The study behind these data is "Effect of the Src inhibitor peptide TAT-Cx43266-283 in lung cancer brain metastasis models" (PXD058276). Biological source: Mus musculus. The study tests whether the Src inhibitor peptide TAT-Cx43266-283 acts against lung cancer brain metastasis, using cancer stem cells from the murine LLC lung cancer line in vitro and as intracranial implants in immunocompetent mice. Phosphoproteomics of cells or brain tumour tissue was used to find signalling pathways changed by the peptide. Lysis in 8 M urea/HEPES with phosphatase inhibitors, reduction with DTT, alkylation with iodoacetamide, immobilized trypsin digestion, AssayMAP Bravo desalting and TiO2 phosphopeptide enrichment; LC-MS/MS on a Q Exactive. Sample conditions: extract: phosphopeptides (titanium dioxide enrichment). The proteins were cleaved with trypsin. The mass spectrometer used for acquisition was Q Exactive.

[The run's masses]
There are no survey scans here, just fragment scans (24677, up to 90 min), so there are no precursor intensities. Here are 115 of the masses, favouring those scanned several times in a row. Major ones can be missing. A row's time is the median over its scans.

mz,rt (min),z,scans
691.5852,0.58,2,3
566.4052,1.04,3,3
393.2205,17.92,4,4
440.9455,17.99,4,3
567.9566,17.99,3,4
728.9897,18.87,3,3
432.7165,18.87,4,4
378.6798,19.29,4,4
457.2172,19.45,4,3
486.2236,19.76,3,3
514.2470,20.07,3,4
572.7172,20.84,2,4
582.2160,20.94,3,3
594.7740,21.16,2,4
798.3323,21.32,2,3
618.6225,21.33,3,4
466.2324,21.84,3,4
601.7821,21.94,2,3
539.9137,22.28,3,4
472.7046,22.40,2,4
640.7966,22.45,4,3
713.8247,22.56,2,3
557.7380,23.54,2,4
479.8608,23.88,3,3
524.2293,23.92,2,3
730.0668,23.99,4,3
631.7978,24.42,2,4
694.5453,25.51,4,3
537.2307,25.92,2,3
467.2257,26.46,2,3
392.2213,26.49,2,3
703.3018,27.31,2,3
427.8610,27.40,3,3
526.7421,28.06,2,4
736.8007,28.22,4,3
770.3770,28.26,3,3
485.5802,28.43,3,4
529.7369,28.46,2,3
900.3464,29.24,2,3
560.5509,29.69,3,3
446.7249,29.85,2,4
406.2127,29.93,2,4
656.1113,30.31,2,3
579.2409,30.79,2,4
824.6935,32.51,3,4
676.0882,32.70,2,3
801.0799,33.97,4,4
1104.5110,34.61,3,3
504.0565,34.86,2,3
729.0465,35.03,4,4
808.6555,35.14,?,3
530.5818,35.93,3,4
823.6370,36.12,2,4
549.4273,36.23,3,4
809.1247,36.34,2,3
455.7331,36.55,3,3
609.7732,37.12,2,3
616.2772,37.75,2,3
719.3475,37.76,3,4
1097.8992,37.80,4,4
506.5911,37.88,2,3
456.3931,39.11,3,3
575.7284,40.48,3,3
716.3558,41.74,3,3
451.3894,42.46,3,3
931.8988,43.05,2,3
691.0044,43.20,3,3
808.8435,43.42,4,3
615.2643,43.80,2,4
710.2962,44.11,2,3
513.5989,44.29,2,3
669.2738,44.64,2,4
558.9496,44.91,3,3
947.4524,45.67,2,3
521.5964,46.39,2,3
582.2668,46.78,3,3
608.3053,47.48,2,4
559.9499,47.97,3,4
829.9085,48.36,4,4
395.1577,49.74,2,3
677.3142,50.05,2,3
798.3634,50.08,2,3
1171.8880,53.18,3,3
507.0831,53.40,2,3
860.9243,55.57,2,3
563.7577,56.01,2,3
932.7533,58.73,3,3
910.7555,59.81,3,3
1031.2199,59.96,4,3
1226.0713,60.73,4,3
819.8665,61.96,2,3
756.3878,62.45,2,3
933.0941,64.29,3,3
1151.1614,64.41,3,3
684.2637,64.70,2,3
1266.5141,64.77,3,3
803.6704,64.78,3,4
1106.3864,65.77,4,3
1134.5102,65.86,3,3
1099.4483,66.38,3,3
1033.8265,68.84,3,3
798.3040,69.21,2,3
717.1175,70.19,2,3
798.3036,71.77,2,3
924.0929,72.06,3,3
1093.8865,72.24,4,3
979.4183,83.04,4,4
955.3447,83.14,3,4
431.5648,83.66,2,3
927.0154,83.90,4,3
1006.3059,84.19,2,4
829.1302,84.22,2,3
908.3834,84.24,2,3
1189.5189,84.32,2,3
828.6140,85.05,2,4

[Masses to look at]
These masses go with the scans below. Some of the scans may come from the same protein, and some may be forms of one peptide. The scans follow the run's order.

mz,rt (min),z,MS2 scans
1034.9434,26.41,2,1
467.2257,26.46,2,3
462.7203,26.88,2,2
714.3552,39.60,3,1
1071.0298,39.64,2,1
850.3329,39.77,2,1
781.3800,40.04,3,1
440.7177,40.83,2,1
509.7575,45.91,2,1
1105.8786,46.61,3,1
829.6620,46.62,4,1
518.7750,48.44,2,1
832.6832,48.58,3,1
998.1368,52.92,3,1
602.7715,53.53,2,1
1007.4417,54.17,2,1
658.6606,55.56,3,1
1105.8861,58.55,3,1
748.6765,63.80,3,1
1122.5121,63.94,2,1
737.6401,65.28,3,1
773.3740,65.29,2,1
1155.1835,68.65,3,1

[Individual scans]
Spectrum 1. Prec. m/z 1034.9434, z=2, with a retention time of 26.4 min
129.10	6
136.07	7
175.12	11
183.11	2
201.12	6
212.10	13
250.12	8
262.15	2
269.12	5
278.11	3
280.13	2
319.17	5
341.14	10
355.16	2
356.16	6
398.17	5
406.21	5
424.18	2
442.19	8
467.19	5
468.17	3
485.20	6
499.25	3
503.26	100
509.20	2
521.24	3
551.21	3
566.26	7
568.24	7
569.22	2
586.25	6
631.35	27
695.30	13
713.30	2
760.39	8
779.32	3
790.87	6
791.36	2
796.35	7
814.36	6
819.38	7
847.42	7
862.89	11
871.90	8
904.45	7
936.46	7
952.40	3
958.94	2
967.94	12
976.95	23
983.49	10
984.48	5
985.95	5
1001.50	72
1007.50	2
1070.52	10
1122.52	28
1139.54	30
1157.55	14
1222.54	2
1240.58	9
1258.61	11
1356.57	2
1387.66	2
Sequence: EVSGPNETSS(+79.97)PGSEKPSGSR
Assignment confidence: very high, 98%
Protein: SRC kinase signaling inhibitor 1 (Srcin1, Q9QWI6)
Explained peaks: 175.12 [y1+]; 262.15 [y2+]; 319.17 [y3+]; 406.21 [y4+]; 503.26 [y5+]; 631.35 [y6+]; 760.39 [y7+]; 847.42 [y8+]; 904.45 [y9+]; 1001.50 [y10+]; 1356.57 [y13+]; 713.30 [b7+]; 814.36 [b8+]; 983.49 [y10-H2O+]; 984.48 [y10-NH3+]; 1070.52 [y11-H3PO4+]; 1157.55 [y12-H3PO4+]; 1258.61 [y13-H3PO4+]; 871.90 [y18-H3PO4++]; 355.16 [b4-H2O+]; 566.26 [b6-H2O+]; 695.30 [b7-H2O+]; 796.35 [b8-H2O+]; 201.12 [a2+]; 985.95 [p-H3PO4++]; 212.10 [PN internal]; 269.12 [GPN internal]; 341.14 [PNE internal]; 356.16 [SGPN internal]; 398.17 [GPNE internal]; 442.19 [PNET internal]; 499.25 [PGSEK internal]

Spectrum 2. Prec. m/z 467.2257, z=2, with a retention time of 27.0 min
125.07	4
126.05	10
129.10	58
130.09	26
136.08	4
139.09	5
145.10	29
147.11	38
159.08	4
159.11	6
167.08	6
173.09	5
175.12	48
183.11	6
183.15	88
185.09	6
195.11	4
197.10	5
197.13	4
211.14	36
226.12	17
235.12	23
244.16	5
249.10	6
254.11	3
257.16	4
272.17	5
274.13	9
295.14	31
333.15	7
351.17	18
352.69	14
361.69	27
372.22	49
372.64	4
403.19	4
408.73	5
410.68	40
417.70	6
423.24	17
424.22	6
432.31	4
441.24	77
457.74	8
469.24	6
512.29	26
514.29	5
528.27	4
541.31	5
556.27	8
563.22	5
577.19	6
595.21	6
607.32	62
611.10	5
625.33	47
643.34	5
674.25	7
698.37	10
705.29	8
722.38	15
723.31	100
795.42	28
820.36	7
Sequence: LPPSS(+79.97)PQK
Assignment confidence: very high, 98%
Protein: SRC kinase signaling inhibitor 1 (Srcin1, Q9QWI6)
Explained peaks: 147.11 [y1+]; 372.22 [y3+]; 723.31 [y6+]; 820.36 [y7+]; 410.68 [y7++]; 211.14 [b2+]; 129.10 [y1-H2O+]; 130.09 [y1-NH3+]; 257.16 [y2-H2O+]; 441.24 [y4-H3PO4+]; 528.27 [y5-H3PO4+]; 625.33 [y6-H3PO4+]; 705.29 [y6-H2O+]; 722.38 [y7-H3PO4+]; 361.69 [y7-H3PO4++]; 183.15 [a2+]; 167.08 [PS-H2O internal]; 185.09 [PS internal]; 195.11 [PP internal]; 226.12 [PQ internal]; 674.25 [PPSS(+79.97)PQ internal]

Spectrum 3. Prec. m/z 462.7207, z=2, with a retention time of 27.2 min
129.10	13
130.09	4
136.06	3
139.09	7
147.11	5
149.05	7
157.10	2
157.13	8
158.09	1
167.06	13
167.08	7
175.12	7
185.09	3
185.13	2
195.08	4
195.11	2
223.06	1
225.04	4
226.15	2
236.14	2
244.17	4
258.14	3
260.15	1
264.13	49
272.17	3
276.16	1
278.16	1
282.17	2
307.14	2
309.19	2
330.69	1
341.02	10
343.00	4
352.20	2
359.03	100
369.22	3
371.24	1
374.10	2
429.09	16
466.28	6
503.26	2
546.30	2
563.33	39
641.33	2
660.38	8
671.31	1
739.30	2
Sequence: S(+79.97)PPPPPPR
Assignment confidence: very high, 99%
Protein: SRC kinase signaling inhibitor 1 (Srcin1, Q9QWI6) (or a close relative)
Explained peaks: 175.12 [y1+]; 272.17 [y2+]; 369.22 [y3+]; 466.28 [y4+]; 563.33 [y5+]; 282.17 [y5++]; 660.38 [y6+]; 330.69 [y6++]; 158.09 [y1-NH3+]; 352.20 [y3-NH3+]; 546.30 [y5-NH3+]; 167.08 [b2-H3PO4+]; 264.13 [b3-H3PO4+]

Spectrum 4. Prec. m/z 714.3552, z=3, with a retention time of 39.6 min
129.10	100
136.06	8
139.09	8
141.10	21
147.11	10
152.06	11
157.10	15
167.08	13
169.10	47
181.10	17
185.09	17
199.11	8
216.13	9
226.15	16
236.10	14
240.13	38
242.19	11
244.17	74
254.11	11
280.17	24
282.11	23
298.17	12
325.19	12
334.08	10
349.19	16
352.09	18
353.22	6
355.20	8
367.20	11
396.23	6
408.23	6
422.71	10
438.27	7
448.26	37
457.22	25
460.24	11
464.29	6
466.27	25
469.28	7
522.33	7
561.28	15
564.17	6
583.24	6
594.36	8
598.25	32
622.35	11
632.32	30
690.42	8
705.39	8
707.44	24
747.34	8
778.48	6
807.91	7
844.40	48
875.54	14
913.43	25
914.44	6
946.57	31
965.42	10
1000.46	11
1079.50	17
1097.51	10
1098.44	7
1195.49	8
Sequence: LKPAPTVPAAPSS(+79.97)PDATSEPK
Assignment confidence: high, 95%
Protein: Cell cycle exit and neuronal differentiation protein 1 (Cend1, Q9JKC6)
Explained peaks: 147.11 [y1+]; 244.17 [y2+]; 460.24 [y4+]; 561.28 [y5+]; 632.32 [y6+]; 844.40 [y8+]; 422.71 [y8++]; 1098.44 [y10+]; 1195.49 [y11+]; 598.25 [y11++]; 242.19 [b2+]; 707.44 [b7+]; 875.54 [b9+]; 438.27 [b9++]; 946.57 [b10+]; 129.10 [y1-H2O+]; 226.15 [y2-H2O+]; 355.20 [y3-H2O+]; 913.43 [y9-H3PO4+]; 457.22 [y9-H3PO4++]; 1000.46 [y10-H3PO4+]; 1097.51 [y11-H3PO4+]; 690.42 [b7-NH3+]; 240.13 [PAA internal]; 280.17 [PTV-H2O internal]; 298.17 [PTV internal]; 334.08 [PSS(+79.97)-H2O internal]; 352.09 [PSS(+79.97) internal]; 367.20 [PAPT internal]; 466.27 [PAPTV internal]; 564.17 [PSS(+79.97)PD internal]

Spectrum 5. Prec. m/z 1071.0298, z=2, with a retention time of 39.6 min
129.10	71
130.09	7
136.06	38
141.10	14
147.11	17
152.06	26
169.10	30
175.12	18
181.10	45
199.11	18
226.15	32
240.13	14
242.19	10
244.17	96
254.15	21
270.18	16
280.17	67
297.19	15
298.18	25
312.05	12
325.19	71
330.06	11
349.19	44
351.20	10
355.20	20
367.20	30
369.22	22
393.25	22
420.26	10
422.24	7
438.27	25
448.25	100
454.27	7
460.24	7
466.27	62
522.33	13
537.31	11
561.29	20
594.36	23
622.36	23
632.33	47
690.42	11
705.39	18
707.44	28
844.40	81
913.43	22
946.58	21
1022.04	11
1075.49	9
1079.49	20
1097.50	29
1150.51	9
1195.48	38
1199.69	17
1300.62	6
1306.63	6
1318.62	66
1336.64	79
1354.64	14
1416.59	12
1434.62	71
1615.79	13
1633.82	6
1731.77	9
Same neutral mass as scan 4, at another charge and at about the same time. Shared peaks include scan 4's b10+, y1+, y2+, y4+, y5+, y6+, y8+ and y11+.
Sequence: LKPAPTVPAAPSS(+79.97)PDATSEPK
Assignment confidence: high, 95%
Protein: Cell cycle exit and neuronal differentiation protein 1 (Cend1, Q9JKC6)
Explained peaks: 147.11 [y1+]; 244.17 [y2+]; 460.24 [y4+]; 561.29 [y5+]; 632.33 [y6+]; 844.40 [y8+]; 1195.48 [y11+]; 1434.62 [y14+]; 1731.77 [y17+]; 242.19 [b2+]; 707.44 [b7+]; 946.58 [b10+]; 129.10 [y1-H2O+]; 130.09 [y1-NH3+]; 226.15 [y2-H2O+]; 355.20 [y3-H2O+]; 913.43 [y9-H3PO4+]; 1097.50 [y11-H3PO4+]; 1336.64 [y14-H3PO4+]; 1416.59 [y14-H2O+]; 1633.82 [y17-H3PO4+]; 393.25 [b4-NH3+]; 690.42 [b7-NH3+]; 1199.69 [b13-H3PO4+]; 1022.04 [p-H3PO4++]; 240.13 [PAA internal]; 280.17 [PTV-H2O internal]; 297.19 [KPA internal]; 298.18 [PTV internal]; 367.20 [PAPT internal]; 466.27 [PAPTV internal]; 537.31 [PTVPAA internal]

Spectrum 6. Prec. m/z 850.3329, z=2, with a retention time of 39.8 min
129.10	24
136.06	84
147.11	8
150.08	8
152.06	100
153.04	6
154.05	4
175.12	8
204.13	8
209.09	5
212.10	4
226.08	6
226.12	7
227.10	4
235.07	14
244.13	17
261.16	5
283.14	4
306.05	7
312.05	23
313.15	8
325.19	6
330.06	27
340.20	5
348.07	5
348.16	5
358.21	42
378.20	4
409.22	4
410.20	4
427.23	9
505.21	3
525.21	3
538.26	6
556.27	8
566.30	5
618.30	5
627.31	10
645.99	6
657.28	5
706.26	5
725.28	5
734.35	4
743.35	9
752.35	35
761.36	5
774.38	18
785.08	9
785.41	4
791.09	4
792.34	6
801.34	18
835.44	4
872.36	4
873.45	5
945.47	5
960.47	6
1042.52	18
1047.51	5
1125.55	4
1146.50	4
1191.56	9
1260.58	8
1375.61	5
Sequence: KDS(+79.97)GSSSVFAES(+79.97)PGGK
Assignment confidence: high, 90%
Close rivals: KDSGS(+79.97)SSVFAES(+79.97)PGGK (very low, 5%)
Protein: SRC kinase signaling inhibitor 1 (Srcin1, Q9QWI6)
Explained peaks for the first candidate: 147.11 [y1+]; 204.13 [y2+]; 261.16 [y3+]; 358.21 [y4+]; 525.21 [y5+]; 725.28 [y7+]; 872.36 [y8+]; 244.13 [b2+]; 129.10 [y1-H2O+]; 340.20 [y4-H2O+]; 427.23 [y5-H3PO4+]; 556.27 [y6-H3PO4+]; 627.31 [y7-H3PO4+]; 774.38 [y8-H3PO4+]; 873.45 [y9-H3PO4+]; 960.47 [y10-H3PO4+]; 1047.51 [y11-H3PO4+]; 1191.56 [y13-H3PO4+]; 226.12 [b2-H2O+]; 227.10 [b2-NH3+]; 313.15 [b3-H3PO4+]; 801.34 [p-H3PO4++]; 212.10 [PGG internal]

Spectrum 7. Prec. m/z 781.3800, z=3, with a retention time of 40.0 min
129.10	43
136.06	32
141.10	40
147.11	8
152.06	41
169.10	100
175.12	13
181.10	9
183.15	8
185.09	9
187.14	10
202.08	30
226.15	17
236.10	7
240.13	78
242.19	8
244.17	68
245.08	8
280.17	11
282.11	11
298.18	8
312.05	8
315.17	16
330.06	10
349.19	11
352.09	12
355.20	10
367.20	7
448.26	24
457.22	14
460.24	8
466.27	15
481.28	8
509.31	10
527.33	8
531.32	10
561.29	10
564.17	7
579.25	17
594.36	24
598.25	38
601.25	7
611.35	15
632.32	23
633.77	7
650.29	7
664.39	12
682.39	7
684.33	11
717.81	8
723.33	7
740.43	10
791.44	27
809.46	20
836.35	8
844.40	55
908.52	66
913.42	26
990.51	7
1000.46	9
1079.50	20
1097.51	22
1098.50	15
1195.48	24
Relative to scan 5, this peptide measures about 201.07 Da heavier. The peaks in common include that scan's y1+, y2+, y4+, y5+, y6+, y8+ and y11+. Shifted by that mass: scan 5's b7+ to 908.52 (b9+ here).
Sequence: SNLKPAPTVPAAPSS(+79.97)PDATSEPK
Assignment confidence: very high, 98%
Protein: Cell cycle exit and neuronal differentiation protein 1 (Cend1, Q9JKC6)
Explained peaks: 147.11 [y1+]; 244.17 [y2+]; 460.24 [y4+]; 561.29 [y5+]; 632.32 [y6+]; 844.40 [y8+]; 1195.48 [y11+]; 598.25 [y11++]; 633.77 [y12++]; 717.81 [y14++]; 202.08 [b2+]; 315.17 [b3+]; 611.35 [b6+]; 809.46 [b8+]; 908.52 [b9+]; 1098.50 [b22++]; 129.10 [y1-H2O+]; 226.15 [y2-H2O+]; 355.20 [y3-H2O+]; 913.42 [y9-H3PO4+]; 457.22 [y9-H3PO4++]; 1000.46 [y10-H3PO4+]; 1097.51 [y11-H3PO4+]; 791.44 [b8-H2O+]; 141.10 [PA-CO internal]; 169.10 [PA internal]; 185.09 [PS internal]; 240.13 [PAA internal]; 242.19 [LK internal]; 280.17 [PTV-H2O internal]; 298.18 [PTV internal]; 352.09 [PSS(+79.97) internal]; 367.20 [PAPT internal]; 466.27 [PAPTV internal]; 564.17 [PSS(+79.97)PD internal]; 601.25 [PDATSE internal]

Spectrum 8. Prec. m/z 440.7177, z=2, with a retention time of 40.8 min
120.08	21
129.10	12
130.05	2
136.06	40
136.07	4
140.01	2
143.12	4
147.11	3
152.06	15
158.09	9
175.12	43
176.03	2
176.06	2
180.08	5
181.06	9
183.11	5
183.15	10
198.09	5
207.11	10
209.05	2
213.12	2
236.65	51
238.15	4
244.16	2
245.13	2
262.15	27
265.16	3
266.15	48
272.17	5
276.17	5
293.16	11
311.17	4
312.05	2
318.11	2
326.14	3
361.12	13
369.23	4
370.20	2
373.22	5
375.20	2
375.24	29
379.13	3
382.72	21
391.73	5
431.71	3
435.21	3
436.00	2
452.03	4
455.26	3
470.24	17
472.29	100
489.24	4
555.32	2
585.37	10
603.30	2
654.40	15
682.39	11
Sequence: QS(+79.97)LPLSR
Assignment confidence: very high, 99%
Protein: SRC kinase signaling inhibitor 1 (Srcin1, Q9QWI6)
Explained peaks: 175.12 [y1+]; 262.15 [y2+]; 375.24 [y3+]; 472.29 [y4+]; 236.65 [y4++]; 585.37 [y5+]; 158.09 [y1-NH3+]; 245.13 [y2-NH3+]; 455.26 [y4-NH3+]; 654.40 [y6-H3PO4+]; 198.09 [b2-H3PO4+]; 311.17 [b3-H3PO4+]; 391.73 [p-H3PO4++]; 431.71 [p-H2O++]

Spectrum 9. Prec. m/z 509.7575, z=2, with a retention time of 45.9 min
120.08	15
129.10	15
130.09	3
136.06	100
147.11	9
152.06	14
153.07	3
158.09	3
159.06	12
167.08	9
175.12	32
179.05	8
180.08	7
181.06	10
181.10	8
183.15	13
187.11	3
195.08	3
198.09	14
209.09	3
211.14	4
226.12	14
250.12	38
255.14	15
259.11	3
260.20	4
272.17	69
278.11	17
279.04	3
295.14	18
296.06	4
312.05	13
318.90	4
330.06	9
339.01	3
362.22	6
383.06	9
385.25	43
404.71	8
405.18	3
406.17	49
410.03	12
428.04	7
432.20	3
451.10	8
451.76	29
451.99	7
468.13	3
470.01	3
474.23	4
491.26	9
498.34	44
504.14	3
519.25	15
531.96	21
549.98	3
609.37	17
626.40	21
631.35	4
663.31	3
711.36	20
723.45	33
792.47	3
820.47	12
Sequence: QS(+79.97)PQLLPR
Assignment confidence: very high, 99%
Protein: Metaxin (Mtx3, D3YTP3)
Explained peaks: 175.12 [y1+]; 272.17 [y2+]; 385.25 [y3+]; 498.34 [y4+]; 626.40 [y5+]; 723.45 [y6+]; 362.22 [y6++]; 296.06 [b2+]; 158.09 [y1-NH3+]; 255.14 [y2-NH3+]; 609.37 [y5-NH3+]; 792.47 [y7-H3PO4+]; 198.09 [b2-H3PO4+]; 279.04 [b2-NH3+]; 295.14 [b3-H3PO4+]; 504.14 [b4-NH3+]

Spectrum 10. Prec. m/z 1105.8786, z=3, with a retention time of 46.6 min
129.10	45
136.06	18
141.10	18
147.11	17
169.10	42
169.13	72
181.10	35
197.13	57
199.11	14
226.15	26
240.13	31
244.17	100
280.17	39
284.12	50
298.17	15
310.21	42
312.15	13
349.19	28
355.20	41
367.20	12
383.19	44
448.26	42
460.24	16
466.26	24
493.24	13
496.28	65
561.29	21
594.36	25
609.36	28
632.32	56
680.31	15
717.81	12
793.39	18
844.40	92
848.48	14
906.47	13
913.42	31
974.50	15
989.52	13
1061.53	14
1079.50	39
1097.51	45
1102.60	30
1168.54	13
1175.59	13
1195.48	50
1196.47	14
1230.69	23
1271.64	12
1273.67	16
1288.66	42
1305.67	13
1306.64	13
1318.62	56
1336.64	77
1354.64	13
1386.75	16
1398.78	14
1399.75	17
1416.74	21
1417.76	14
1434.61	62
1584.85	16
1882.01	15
Against scan 7, this peptide measures about 973.50 Da heavier. Recurring here: scan 7's y1+, y2+, y4+, y5+, y6+, y8+, y11+ and y14++. Moved by the same mass: that scan's b2+ to 1175.59 (b11+ here), b3+ to 1288.66 (b12+ here), b6+ to 1584.85 (b15+ here), b9+ to 1882.01 (b18+ here).
Sequence: ADPVLLNNHSNLKPAPTVPAAPSS(+79.97)PDATSEPK
Assignment confidence: high, 95%
Close rivals: ADPVLLNNHSNLKPAPTVPAAPS(+79.97)SPDATSEPK (very low, 5%)
Protein: Cell cycle exit and neuronal differentiation protein 1 (Cend1, Q9JKC6)
Explained peaks for the first candidate: 147.11 [y1+]; 244.17 [y2+]; 460.24 [y4+]; 561.29 [y5+]; 632.32 [y6+]; 844.40 [y8+]; 1195.48 [y11+]; 1434.61 [y14+]; 717.81 [y14++]; 284.12 [b3+]; 383.19 [b4+]; 496.28 [b5+]; 609.36 [b6+]; 974.50 [b9+]; 1061.53 [b10+]; 1175.59 [b11+]; 1288.66 [b12+]; 1584.85 [b15+]; 1882.01 [b18+]; 129.10 [y1-H2O+]; 226.15 [y2-H2O+]; 355.20 [y3-H2O+]; 913.42 [y9-H3PO4+]; 1097.51 [y11-H3PO4+]; 1168.54 [y12-H3PO4+]; 1336.64 [y14-H3PO4+]; 1271.64 [b12-NH3+]; 141.10 [PA-CO internal]; 169.10 [PA internal]; 169.13 [PV-CO internal]; 181.10 [PT-H2O internal]; 197.13 [PV internal]; 199.11 [PT internal]; 240.13 [PAA internal]; 280.17 [PTV-H2O internal]; 298.17 [PTV internal]; 310.21 [PVL internal]; 312.15 [DPV internal]; 367.20 [PAPT internal]; 466.26 [PAPTV internal]

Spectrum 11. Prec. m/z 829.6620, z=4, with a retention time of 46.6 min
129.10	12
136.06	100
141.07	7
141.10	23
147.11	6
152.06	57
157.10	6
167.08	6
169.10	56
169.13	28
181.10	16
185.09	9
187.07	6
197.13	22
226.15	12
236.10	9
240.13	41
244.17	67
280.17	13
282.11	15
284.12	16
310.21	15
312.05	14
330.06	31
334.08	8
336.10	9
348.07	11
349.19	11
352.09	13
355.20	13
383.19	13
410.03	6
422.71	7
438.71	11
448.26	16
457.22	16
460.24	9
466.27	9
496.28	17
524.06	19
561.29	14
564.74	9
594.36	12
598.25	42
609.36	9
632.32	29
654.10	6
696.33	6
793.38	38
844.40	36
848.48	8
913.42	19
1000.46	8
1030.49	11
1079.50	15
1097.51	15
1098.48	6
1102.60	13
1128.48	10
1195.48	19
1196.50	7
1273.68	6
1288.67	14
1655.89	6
The same neutral mass as scan 10, in a different charge state and at about the same time. Shared peaks include scan 10's b12+, y1+, y2+, y4+, y5+, y6+, y8+ and y11+.
Sequence: ADPVLLNNHSNLKPAPTVPAAPSS(+79.97)PDATSEPK
Assignment confidence: high, 90%
Protein: Cell cycle exit and neuronal differentiation protein 1 (Cend1, Q9JKC6)
Explained peaks: 147.11 [y1+]; 244.17 [y2+]; 460.24 [y4+]; 561.29 [y5+]; 632.32 [y6+]; 844.40 [y8+]; 422.71 [y8++]; 1195.48 [y11+]; 598.25 [y11++]; 187.07 [b2+]; 284.12 [b3+]; 383.19 [b4+]; 496.28 [b5+]; 609.36 [b6+]; 1288.67 [b12+]; 129.10 [y1-H2O+]; 226.15 [y2-H2O+]; 355.20 [y3-H2O+]; 913.42 [y9-H3PO4+]; 457.22 [y9-H3PO4++]; 1000.46 [y10-H3PO4+]; 1097.51 [y11-H3PO4+]; 240.13 [PAA internal]; 310.21 [PVL internal]; 334.08 [PSS(+79.97)-H2O internal]; 352.09 [PSS(+79.97) internal]; 466.27 [PAPTV internal]

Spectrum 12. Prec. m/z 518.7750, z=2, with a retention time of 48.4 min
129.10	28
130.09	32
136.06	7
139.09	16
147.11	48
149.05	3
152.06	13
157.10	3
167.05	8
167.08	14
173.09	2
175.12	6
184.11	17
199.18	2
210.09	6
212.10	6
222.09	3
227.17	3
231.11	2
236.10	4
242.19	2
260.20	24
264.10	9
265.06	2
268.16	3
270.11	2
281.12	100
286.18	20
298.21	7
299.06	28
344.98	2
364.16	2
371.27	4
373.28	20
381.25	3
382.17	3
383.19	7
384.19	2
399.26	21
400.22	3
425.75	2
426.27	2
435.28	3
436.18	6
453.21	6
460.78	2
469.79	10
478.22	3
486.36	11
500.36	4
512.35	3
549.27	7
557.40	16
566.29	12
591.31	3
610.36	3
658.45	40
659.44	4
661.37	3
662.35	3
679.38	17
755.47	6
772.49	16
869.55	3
Sequence: S(+79.97)PNTAILIK
Assignment confidence: very high, 99%
Protein: SRC kinase signaling inhibitor 1 (Srcin1, Q9QWI6)
Explained peaks: 147.11 [y1+]; 260.20 [y2+]; 373.28 [y3+]; 486.36 [y4+]; 557.40 [y5+]; 658.45 [y6+]; 772.49 [y7+]; 869.55 [y8+]; 435.28 [y8++]; 265.06 [b2+]; 129.10 [y1-H2O+]; 130.09 [y1-NH3+]; 242.19 [y2-H2O+]; 755.47 [y7-NH3+]; 426.27 [y8-H2O++]; 167.08 [b2-H3PO4+]; 281.12 [b3-H3PO4+]; 382.17 [b4-H3PO4+]; 453.21 [b5-H3PO4+]; 566.29 [b6-H3PO4+]; 679.38 [b7-H3PO4+]; 469.79 [p-H3PO4++]; 173.09 [TA internal]; 184.11 [PN-CO internal]; 199.18 [IL-CO internal]; 212.10 [PN internal]; 227.17 [IL internal]; 268.16 [TAI-H2O internal]; 286.18 [TAI internal]; 298.21 [AIL internal]; 384.19 [PNTA internal]; 399.26 [TAIL internal]; 400.22 [NTAI internal]; 610.36 [PNTAIL internal]

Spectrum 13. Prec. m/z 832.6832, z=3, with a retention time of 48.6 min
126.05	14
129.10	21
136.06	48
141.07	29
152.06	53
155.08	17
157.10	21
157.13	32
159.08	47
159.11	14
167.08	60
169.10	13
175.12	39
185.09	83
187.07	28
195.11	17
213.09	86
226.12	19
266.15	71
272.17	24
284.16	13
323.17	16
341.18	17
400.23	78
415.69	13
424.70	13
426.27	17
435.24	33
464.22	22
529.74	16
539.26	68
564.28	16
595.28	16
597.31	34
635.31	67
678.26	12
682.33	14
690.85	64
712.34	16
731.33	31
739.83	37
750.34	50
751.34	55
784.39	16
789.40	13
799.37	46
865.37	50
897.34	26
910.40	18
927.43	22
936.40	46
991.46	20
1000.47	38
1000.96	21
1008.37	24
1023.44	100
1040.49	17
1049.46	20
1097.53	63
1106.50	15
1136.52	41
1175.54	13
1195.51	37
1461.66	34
Sequence: GEPDPERSS(+79.97)PPMLSADDAEYPR
Assignment confidence: high, 85%
Close rivals: GEPDPERS(+79.97)SPPMLSADDAEYPR (very low, 10%)
Protein: SRC kinase signaling inhibitor 1 (Srcin1, Q9QWI6)
Explained peaks for the first candidate: 175.12 [y1+]; 272.17 [y2+]; 435.24 [y3+]; 564.28 [y4+]; 635.31 [y5+]; 750.34 [y6+]; 865.37 [y7+]; 936.40 [y8+]; 1023.44 [y9+]; 1136.52 [y10+]; 1461.66 [y13+]; 731.33 [y13++]; 1049.46 [y18++]; 187.07 [b2+]; 1000.47 [y18-H3PO4++]; 1106.50 [y20-H3PO4++]; 159.08 [a2+]; 595.28 [PDPER internal]

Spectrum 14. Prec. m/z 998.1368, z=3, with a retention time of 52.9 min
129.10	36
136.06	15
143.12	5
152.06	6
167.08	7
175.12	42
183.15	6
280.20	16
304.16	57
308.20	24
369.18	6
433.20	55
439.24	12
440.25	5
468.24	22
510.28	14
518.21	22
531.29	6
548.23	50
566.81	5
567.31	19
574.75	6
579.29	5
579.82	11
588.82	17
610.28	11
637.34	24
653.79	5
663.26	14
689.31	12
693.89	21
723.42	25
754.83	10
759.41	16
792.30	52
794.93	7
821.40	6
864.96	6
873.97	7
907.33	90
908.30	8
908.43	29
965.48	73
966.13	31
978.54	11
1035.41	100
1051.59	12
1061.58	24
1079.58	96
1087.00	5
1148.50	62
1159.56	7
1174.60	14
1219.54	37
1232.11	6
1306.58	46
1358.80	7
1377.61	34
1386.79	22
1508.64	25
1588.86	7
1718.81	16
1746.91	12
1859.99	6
Sequence: AVS(+79.97)EVVRPASTPPIMASAIKDEDDEER
Assignment confidence: very high, 99%
Protein: SRC kinase signaling inhibitor 1 (Srcin1, Q9QWI6)
Explained peaks: 175.12 [y1+]; 304.16 [y2+]; 433.20 [y3+]; 548.23 [y4+]; 663.26 [y5+]; 792.30 [y6+]; 907.33 [y7+]; 1035.41 [y8+]; 518.21 [y8++]; 1148.50 [y9+]; 574.75 [y9++]; 1219.54 [y10+]; 610.28 [y10++]; 1306.58 [y11+]; 653.79 [y11++]; 1377.61 [y12+]; 689.31 [y12++]; 1508.64 [y13+]; 754.83 [y13++]; 908.43 [y16++]; 821.40 [b7+]; 369.18 [b4-H3PO4+]; 468.24 [b5-H3PO4+]; 567.31 [b6-H3PO4+]; 723.42 [b7-H3PO4+]; 978.54 [b10-H3PO4+]; 1079.58 [b11-H3PO4+]; 1159.56 [b11-H2O+]; 588.82 [b12-H3PO4++]; 637.34 [b13-H3PO4++]; 1386.79 [b14-H3PO4+]; 693.89 [b14-H3PO4++]; 759.41 [b15-H3PO4++]; 1588.86 [b16-H3PO4+]; 794.93 [b16-H3PO4++]; 1746.91 [b18-H3PO4+]; 873.97 [b18-H3PO4++]; 1859.99 [b19-H3PO4+]; 143.12 [a2+]; 965.48 [p-H3PO4+++]; 308.20 [PPI internal]; 439.24 [PPIM internal]; 510.28 [PPIMA internal]

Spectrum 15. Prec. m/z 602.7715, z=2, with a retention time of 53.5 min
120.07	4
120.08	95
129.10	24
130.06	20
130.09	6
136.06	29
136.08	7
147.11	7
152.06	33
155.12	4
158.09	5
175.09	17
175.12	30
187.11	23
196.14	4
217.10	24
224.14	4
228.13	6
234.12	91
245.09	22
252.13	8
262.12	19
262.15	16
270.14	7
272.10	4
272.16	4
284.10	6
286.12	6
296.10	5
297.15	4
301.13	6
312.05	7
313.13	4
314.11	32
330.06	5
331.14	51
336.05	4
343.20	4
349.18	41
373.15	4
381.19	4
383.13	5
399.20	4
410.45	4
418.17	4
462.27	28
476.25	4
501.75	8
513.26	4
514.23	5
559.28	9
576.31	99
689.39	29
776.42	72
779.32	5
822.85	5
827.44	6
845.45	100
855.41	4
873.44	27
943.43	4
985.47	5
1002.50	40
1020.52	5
Sequence: NFS(+79.97)SLNLSSR
Assignment confidence: very high, 99%
Protein: Mitogen-activated protein kinase kinase kinase 20 (Map3k20, Q9ESL4)
Explained peaks: 175.12 [y1+]; 262.15 [y2+]; 349.18 [y3+]; 462.27 [y4+]; 576.31 [y5+]; 689.39 [y6+]; 776.42 [y7+]; 943.43 [y8+]; 262.12 [b2+]; 158.09 [y1-NH3+]; 559.28 [y5-NH3+]; 845.45 [y8-H3PO4+]; 245.09 [b2-NH3+]; 331.14 [b3-H3PO4+]; 418.17 [b4-H3PO4+]; 234.12 [a2+]; 228.13 [LN internal]; 120.08 [imm. F]

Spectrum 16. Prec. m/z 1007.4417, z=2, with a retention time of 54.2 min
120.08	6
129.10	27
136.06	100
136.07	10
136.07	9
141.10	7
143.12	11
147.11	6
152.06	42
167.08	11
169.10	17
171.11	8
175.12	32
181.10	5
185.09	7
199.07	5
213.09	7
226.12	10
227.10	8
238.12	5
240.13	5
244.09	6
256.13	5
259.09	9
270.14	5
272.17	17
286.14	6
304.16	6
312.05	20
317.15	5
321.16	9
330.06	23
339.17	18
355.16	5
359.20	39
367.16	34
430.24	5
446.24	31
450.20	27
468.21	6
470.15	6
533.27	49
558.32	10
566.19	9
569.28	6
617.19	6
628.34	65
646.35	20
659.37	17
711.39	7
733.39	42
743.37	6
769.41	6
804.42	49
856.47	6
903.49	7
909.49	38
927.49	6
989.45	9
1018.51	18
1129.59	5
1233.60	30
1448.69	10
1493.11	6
Sequence: (-17.03)-QSS(+79.97)VTSQSQDVASLSSPSR
Assignment confidence: low, 50%
Close rivals: (-17.03)-QSSVT(+79.97)SQSQDVASLSSPSR (low, 45%)
Protein: Calcium-transporting ATPase (Atp2b2, S4R1C4)
Explained peaks for the first candidate: 175.12 [y1+]; 359.20 [y3+]; 446.24 [y4+]; 533.27 [y5+]; 646.35 [y6+]; 733.39 [y7+]; 804.42 [y8+]; 903.49 [y9+]; 1018.51 [y10+]; 1233.60 [y12+]; 1448.69 [y14+]; 199.07 [b2+]; 566.19 [b5+]; 628.34 [y6-H2O+]; 367.16 [b4-H3PO4+]; 468.21 [b5-H3PO4+]; 143.12 [VA-CO internal]; 167.08 [SP-H2O internal]; 171.11 [VA internal]; 185.09 [SP internal]; 244.09 [QD internal]; 286.14 [DVA internal]; 317.15 [TSQ internal]

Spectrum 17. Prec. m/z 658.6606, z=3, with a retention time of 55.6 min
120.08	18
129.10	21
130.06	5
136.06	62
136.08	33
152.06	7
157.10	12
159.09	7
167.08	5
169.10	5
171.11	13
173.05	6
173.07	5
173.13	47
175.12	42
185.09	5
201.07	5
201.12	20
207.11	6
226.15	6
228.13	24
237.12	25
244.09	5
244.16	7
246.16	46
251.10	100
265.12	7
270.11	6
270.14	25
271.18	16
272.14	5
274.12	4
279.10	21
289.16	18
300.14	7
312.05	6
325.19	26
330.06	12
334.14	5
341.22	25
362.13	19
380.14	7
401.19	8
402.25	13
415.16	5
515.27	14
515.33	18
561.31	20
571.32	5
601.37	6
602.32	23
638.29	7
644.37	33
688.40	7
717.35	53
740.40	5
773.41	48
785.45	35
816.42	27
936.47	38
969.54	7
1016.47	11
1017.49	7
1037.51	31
Sequence: LGGAPTGQGVS(+79.97)PSPSAILER
Assignment confidence: high, 85%
Protein: SRC kinase signaling inhibitor 1 (Srcin1, Q9QWI6)
Explained peaks: 175.12 [y1+]; 601.37 [y5+]; 688.40 [y6+]; 785.45 [y7+]; 969.54 [y9+]; 171.11 [b2+]; 228.13 [b3+]

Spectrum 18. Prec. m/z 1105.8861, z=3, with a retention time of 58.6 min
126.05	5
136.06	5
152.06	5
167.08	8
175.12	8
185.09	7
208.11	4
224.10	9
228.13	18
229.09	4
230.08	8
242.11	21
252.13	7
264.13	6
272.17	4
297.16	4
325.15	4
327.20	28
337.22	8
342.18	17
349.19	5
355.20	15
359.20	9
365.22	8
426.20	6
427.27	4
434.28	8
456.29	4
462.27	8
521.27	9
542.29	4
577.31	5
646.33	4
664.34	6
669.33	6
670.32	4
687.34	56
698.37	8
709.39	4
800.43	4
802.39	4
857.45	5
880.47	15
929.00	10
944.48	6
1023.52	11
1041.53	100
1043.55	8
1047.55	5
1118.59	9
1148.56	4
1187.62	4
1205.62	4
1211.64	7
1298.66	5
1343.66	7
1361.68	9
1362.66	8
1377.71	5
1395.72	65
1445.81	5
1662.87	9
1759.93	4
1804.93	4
Sequence: LNNLSPASHLASSS(+79.97)PPPGLPSGLPSGLPSGSPSR
Assignment confidence: moderate, 80%
Close rivals: LNNLSPASHLASS(+79.97)SPPPGLPSGLPSGLPSGSPSR (very low, 15%)
Protein: SRC kinase signaling inhibitor 1 (Srcin1, Q9QWI6)
Explained peaks for the first candidate: 175.12 [y1+]; 359.20 [y3+]; 252.13 [y5++]; 687.34 [y7+]; 800.43 [y8+]; 857.45 [y9+]; 944.48 [y10+]; 1041.53 [y11+]; 521.27 [y11++]; 1211.64 [y13+]; 1298.66 [y14+]; 1395.72 [y15+]; 698.37 [y15++]; 1662.87 [y18+]; 1759.93 [y19+]; 880.47 [y19++]; 929.00 [y20++]; 228.13 [b2+]; 342.18 [b3+]; 542.29 [b5+]; 1047.55 [b10+]; 1118.59 [b11+]; 1205.62 [b12+]; 669.33 [y7-H2O+]; 670.32 [y7-NH3+]; 1023.52 [y11-H2O+]; 1377.71 [y15-H2O+]; 325.15 [b3-NH3+]; 1187.62 [b12-H2O+]; 1361.68 [b14-H3PO4+]; 167.08 [SP-H2O internal]; 185.09 [SP internal]; 224.10 [PSG-H2O internal]; 229.09 [NN internal]; 242.11 [PSG internal]; 349.19 [PPPG internal]; 355.20 [GLPS internal]; 365.22 [PPGL internal]; 426.20 [PSGSP internal]; 462.27 [PPPGL internal]

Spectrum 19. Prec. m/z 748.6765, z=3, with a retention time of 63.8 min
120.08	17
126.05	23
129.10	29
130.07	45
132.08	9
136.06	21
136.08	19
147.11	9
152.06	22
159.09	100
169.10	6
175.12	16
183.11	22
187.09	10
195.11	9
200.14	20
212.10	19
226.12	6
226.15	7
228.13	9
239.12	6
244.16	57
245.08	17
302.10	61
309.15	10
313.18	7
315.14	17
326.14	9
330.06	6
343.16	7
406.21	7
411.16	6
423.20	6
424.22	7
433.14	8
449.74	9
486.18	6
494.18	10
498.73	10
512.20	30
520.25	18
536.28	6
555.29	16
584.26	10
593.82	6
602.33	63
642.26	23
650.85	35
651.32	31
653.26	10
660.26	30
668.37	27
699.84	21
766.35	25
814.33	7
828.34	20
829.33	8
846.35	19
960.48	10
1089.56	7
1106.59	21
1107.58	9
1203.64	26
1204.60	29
Sequence: QVDEGMWPPPNNLLNQS(+79.97)PK
Assignment confidence: very high, 99%
Protein: SRC kinase signaling inhibitor 1 (Srcin1, Q9QWI6)
Explained peaks: 147.11 [y1+]; 244.16 [y2+]; 411.16 [y3+]; 653.26 [y5+]; 766.35 [y6+]; 651.32 [y11++]; 699.84 [y12++]; 228.13 [b2+]; 343.16 [b3+]; 660.26 [b6+]; 846.35 [b7+]; 129.10 [y1-H2O+]; 226.15 [y2-H2O+]; 313.18 [y3-H3PO4+]; 555.29 [y5-H3PO4+]; 668.37 [y6-H3PO4+]; 1106.59 [y10-H3PO4+]; 1203.64 [y11-H3PO4+]; 602.33 [y11-H3PO4++]; 650.85 [y12-H3PO4++]; 326.14 [b3-NH3+]; 512.20 [b5-NH3+]; 642.26 [b6-H2O+]; 828.34 [b7-H2O+]; 829.33 [b7-NH3+]; 200.14 [a2+]; 195.11 [PP internal]; 212.10 [PN internal]; 245.08 [DE internal]; 302.10 [DEG internal]; 309.15 [PPN internal]; 406.21 [PPPN internal]; 423.20 [PPNN internal]; 433.14 [DEGM internal]; 520.25 [PPPNN internal]; 536.28 [PPNNL internal]; 159.09 [imm. W]

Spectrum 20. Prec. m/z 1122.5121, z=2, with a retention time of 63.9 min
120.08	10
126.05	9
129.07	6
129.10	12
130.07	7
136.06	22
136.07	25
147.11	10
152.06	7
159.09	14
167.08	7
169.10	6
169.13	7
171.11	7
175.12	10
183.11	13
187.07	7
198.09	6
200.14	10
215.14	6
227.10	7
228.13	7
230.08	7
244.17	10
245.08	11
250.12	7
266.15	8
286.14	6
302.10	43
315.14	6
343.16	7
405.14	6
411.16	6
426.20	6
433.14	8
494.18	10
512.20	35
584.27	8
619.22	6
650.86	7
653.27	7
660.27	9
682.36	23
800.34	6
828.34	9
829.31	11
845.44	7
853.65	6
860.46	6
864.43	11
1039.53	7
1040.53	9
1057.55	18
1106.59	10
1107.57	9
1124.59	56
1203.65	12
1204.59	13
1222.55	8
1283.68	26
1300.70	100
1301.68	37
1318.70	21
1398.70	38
The same neutral mass as scan 19, at another charge and at about the same time. The peaks in common include scan 19's b2+, b3+, b6+, y1+, y2+, y3+ and y5+.
Sequence: QVDEGMWPPPNNLLNQS(+79.97)PK
Assignment confidence: very high, 99%
Protein: SRC kinase signaling inhibitor 1 (Srcin1, Q9QWI6)
Explained peaks: 147.11 [y1+]; 244.17 [y2+]; 411.16 [y3+]; 653.27 [y5+]; 1204.59 [y10+]; 1398.70 [y12+]; 228.13 [b2+]; 343.16 [b3+]; 660.27 [b6+]; 129.10 [y1-H2O+]; 1106.59 [y10-H3PO4+]; 1203.65 [y11-H3PO4+]; 1300.70 [y12-H3PO4+]; 650.86 [y12-H3PO4++]; 512.20 [b5-NH3+]; 828.34 [b7-H2O+]; 829.31 [b7-NH3+]; 200.14 [a2+]; 302.10 [DEG internal]; 159.09 [imm. W]

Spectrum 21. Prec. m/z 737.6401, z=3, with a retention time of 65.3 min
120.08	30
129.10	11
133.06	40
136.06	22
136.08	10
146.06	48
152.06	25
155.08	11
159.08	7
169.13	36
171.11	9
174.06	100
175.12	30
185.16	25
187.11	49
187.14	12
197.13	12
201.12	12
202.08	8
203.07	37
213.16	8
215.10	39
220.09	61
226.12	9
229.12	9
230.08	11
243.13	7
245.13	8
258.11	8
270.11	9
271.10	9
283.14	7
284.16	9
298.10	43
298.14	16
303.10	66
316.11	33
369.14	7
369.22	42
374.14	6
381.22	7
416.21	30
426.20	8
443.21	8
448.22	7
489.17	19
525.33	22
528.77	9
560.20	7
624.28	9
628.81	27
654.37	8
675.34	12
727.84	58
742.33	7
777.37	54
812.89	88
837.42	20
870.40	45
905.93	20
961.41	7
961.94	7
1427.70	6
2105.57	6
Sequence: (+42.01)-MEADAVS(+79.97)EAEAMAEERPPR
Assignment confidence: very high, 99%
Protein: DENN domain containing 4B (Dennd4b, A0A0R4J172)
Explained peaks: 175.12 [y1+]; 369.22 [y3+]; 525.33 [y4+]; 654.37 [y5+]; 528.77 [y9++]; 628.81 [y11++]; 174.06 [b1+]; 303.10 [b2+]; 374.14 [b3+]; 489.17 [b4+]; 560.20 [b5+]; 837.42 [y7-NH3+]; 727.84 [y13-H3PO4++]; 777.37 [y14-H3PO4++]; 812.89 [y15-H3PO4++]; 870.40 [y16-H3PO4++]; 905.93 [y17-H3PO4++]; 146.06 [a1+]; 171.11 [AV internal]; 258.11 [ADA internal]; 298.10 [EAD-H2O internal]; 316.11 [EAD internal]

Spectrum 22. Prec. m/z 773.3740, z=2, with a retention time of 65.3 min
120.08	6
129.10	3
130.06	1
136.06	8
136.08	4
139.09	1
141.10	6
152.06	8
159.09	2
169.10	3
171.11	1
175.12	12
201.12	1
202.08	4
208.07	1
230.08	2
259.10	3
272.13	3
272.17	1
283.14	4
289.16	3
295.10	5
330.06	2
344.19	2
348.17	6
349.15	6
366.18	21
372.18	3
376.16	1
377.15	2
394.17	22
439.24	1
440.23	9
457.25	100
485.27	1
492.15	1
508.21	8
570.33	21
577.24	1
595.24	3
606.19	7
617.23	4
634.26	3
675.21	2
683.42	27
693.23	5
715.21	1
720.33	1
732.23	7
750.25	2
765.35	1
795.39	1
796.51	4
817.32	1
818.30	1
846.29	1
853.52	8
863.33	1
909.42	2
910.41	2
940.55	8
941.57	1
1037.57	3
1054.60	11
Sequence: (-17.03)-QNS(+79.97)VNSGILLPANR
Assignment confidence: very high, 99%
Protein: PH domain leucine-rich repeat-containing protein phosphatase 2 (Phlpp2, Q8BXA7)
Explained peaks: 175.12 [y1+]; 289.16 [y2+]; 457.25 [y4+]; 570.33 [y5+]; 683.42 [y6+]; 796.51 [y7+]; 853.52 [y8+]; 940.55 [y9+]; 1054.60 [y10+]; 492.15 [b4+]; 606.19 [b5+]; 693.23 [b6+]; 750.25 [b7+]; 863.33 [b8+]; 272.13 [y2-NH3+]; 439.24 [y4-H2O+]; 440.23 [y4-NH3+]; 1037.57 [y10-NH3+]; 208.07 [b2-H2O+]; 295.10 [b3-H3PO4+]; 394.17 [b4-H3PO4+]; 508.21 [b5-H3PO4+]; 595.24 [b6-H3PO4+]; 675.21 [b6-H2O+]; 732.23 [b7-H2O+]; 765.35 [b8-H3PO4+]; 141.10 [PA-CO internal]; 169.10 [PA internal]; 171.11 [GI internal]; 202.08 [NS internal]; 259.10 [NSG internal]; 283.14 [PAN internal]

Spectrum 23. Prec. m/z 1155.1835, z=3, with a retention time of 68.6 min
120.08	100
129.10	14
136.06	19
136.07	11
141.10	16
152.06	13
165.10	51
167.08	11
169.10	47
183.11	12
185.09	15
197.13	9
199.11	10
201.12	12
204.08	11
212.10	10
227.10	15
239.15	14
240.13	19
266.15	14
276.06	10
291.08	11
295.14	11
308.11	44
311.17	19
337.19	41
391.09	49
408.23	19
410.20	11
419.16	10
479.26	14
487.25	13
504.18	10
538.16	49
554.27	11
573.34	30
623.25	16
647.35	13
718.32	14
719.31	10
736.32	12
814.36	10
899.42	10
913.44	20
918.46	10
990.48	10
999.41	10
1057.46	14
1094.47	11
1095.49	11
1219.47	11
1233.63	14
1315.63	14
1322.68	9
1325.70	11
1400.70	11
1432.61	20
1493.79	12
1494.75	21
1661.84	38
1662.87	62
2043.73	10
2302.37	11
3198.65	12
Sequence: FC(+57.02)DDILDSYFRPGPGGVS(+79.97)PAGQEMVDANLQK
Assignment confidence: low, 55%
Protein: Metaxin (Mtx3, D3YTP3), if the peptide is right
Explained peaks: 573.34 [y5+]; 918.46 [y8+]; 1400.70 [y13+]; 308.11 [b2+]; 538.16 [b4+]; 1432.61 [b11+]; 129.10 [y1-H2O+]; 311.17 [PGGV internal]; 391.09 [C(+57.02)DD internal]; 504.18 [C(+57.02)DDI internal]; 554.27 [SYFR internal]; 120.08 [imm. F]; 136.07 [imm. Y]

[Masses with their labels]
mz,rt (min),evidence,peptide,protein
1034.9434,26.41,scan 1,EVSGPNETSS(+79.97)PGSEKPSGSR,Srcin1
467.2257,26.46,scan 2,LPPSS(+79.97)PQK,Srcin1
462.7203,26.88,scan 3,S(+79.97)PPPPPPR,Srcin1 (or a close relative)
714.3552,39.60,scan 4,LKPAPTVPAAPSS(+79.97)PDATSEPK,Cend1
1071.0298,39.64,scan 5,LKPAPTVPAAPSS(+79.97)PDATSEPK,Cend1
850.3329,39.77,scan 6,KDS(+79.97)GSSSVFAES(+79.97)PGGK (site uncertain),Srcin1
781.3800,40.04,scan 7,SNLKPAPTVPAAPSS(+79.97)PDATSEPK,Cend1
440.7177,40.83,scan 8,QS(+79.97)LPLSR,Srcin1
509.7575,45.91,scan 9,QS(+79.97)PQLLPR,Mtx3
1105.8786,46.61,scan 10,ADPVLLNNHSNLKPAPTVPAAPSS(+79.97)PDATSEPK (site uncertain),Cend1
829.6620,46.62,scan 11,ADPVLLNNHSNLKPAPTVPAAPSS(+79.97)PDATSEPK,Cend1
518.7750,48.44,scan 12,S(+79.97)PNTAILIK,Srcin1
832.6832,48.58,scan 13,GEPDPERSS(+79.97)PPMLSADDAEYPR (site uncertain),Srcin1
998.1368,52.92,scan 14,AVS(+79.97)EVVRPASTPPIMASAIKDEDDEER,Srcin1
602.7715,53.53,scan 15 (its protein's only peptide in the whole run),NFS(+79.97)SLNLSSR,Map3k20 (rests on one peptide)
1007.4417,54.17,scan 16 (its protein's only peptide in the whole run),(-17.03)-QSS(+79.97)VTSQSQDVASLSSPSR (site uncertain),Atp2b2 (rests on one peptide)
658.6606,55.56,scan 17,LGGAPTGQGVS(+79.97)PSPSAILER,Srcin1
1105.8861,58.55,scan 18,LNNLSPASHLASSS(+79.97)PPPGLPSGLPSGLPSGSPSR (site uncertain),Srcin1
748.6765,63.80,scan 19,QVDEGMWPPPNNLLNQS(+79.97)PK,Srcin1
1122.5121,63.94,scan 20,QVDEGMWPPPNNLLNQS(+79.97)PK,Srcin1
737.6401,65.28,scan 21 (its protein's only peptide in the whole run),(+42.01)-MEADAVS(+79.97)EAEAMAEERPPR,Dennd4b (rests on one peptide)
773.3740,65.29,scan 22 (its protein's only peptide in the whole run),(-17.03)-QNS(+79.97)VNSGILLPANR,Phlpp2 (rests on one peptide)
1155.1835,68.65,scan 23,FC(+57.02)DDILDSYFRPGPGGVS(+79.97)PAGQEMVDANLQK (uncertain),"Mtx3, if the peptide is right"

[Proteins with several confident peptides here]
- Scans 1, 2, 3, 6, 8, 12, 13, 14, 17, 18, 19 and 20: 11 peptides of SRC kinase signaling inhibitor 1 (Srcin1, Q9QWI6). These scans cover residues 39-60, 232-238, 293-301, 362-395, 420-439, 536-543, 577-592, 895-913, 1070-1077, 1125-1151 and 1213-1232 of its 1250 residues. 1 of the peptides could also come from a close relative.
- Scans 4, 5, 7, 10 and 11: 3 peptides of Cell cycle exit and neuronal differentiation protein 1 (Cend1, Q9JKC6). These scans cover residues 67-98 of its 149 residues.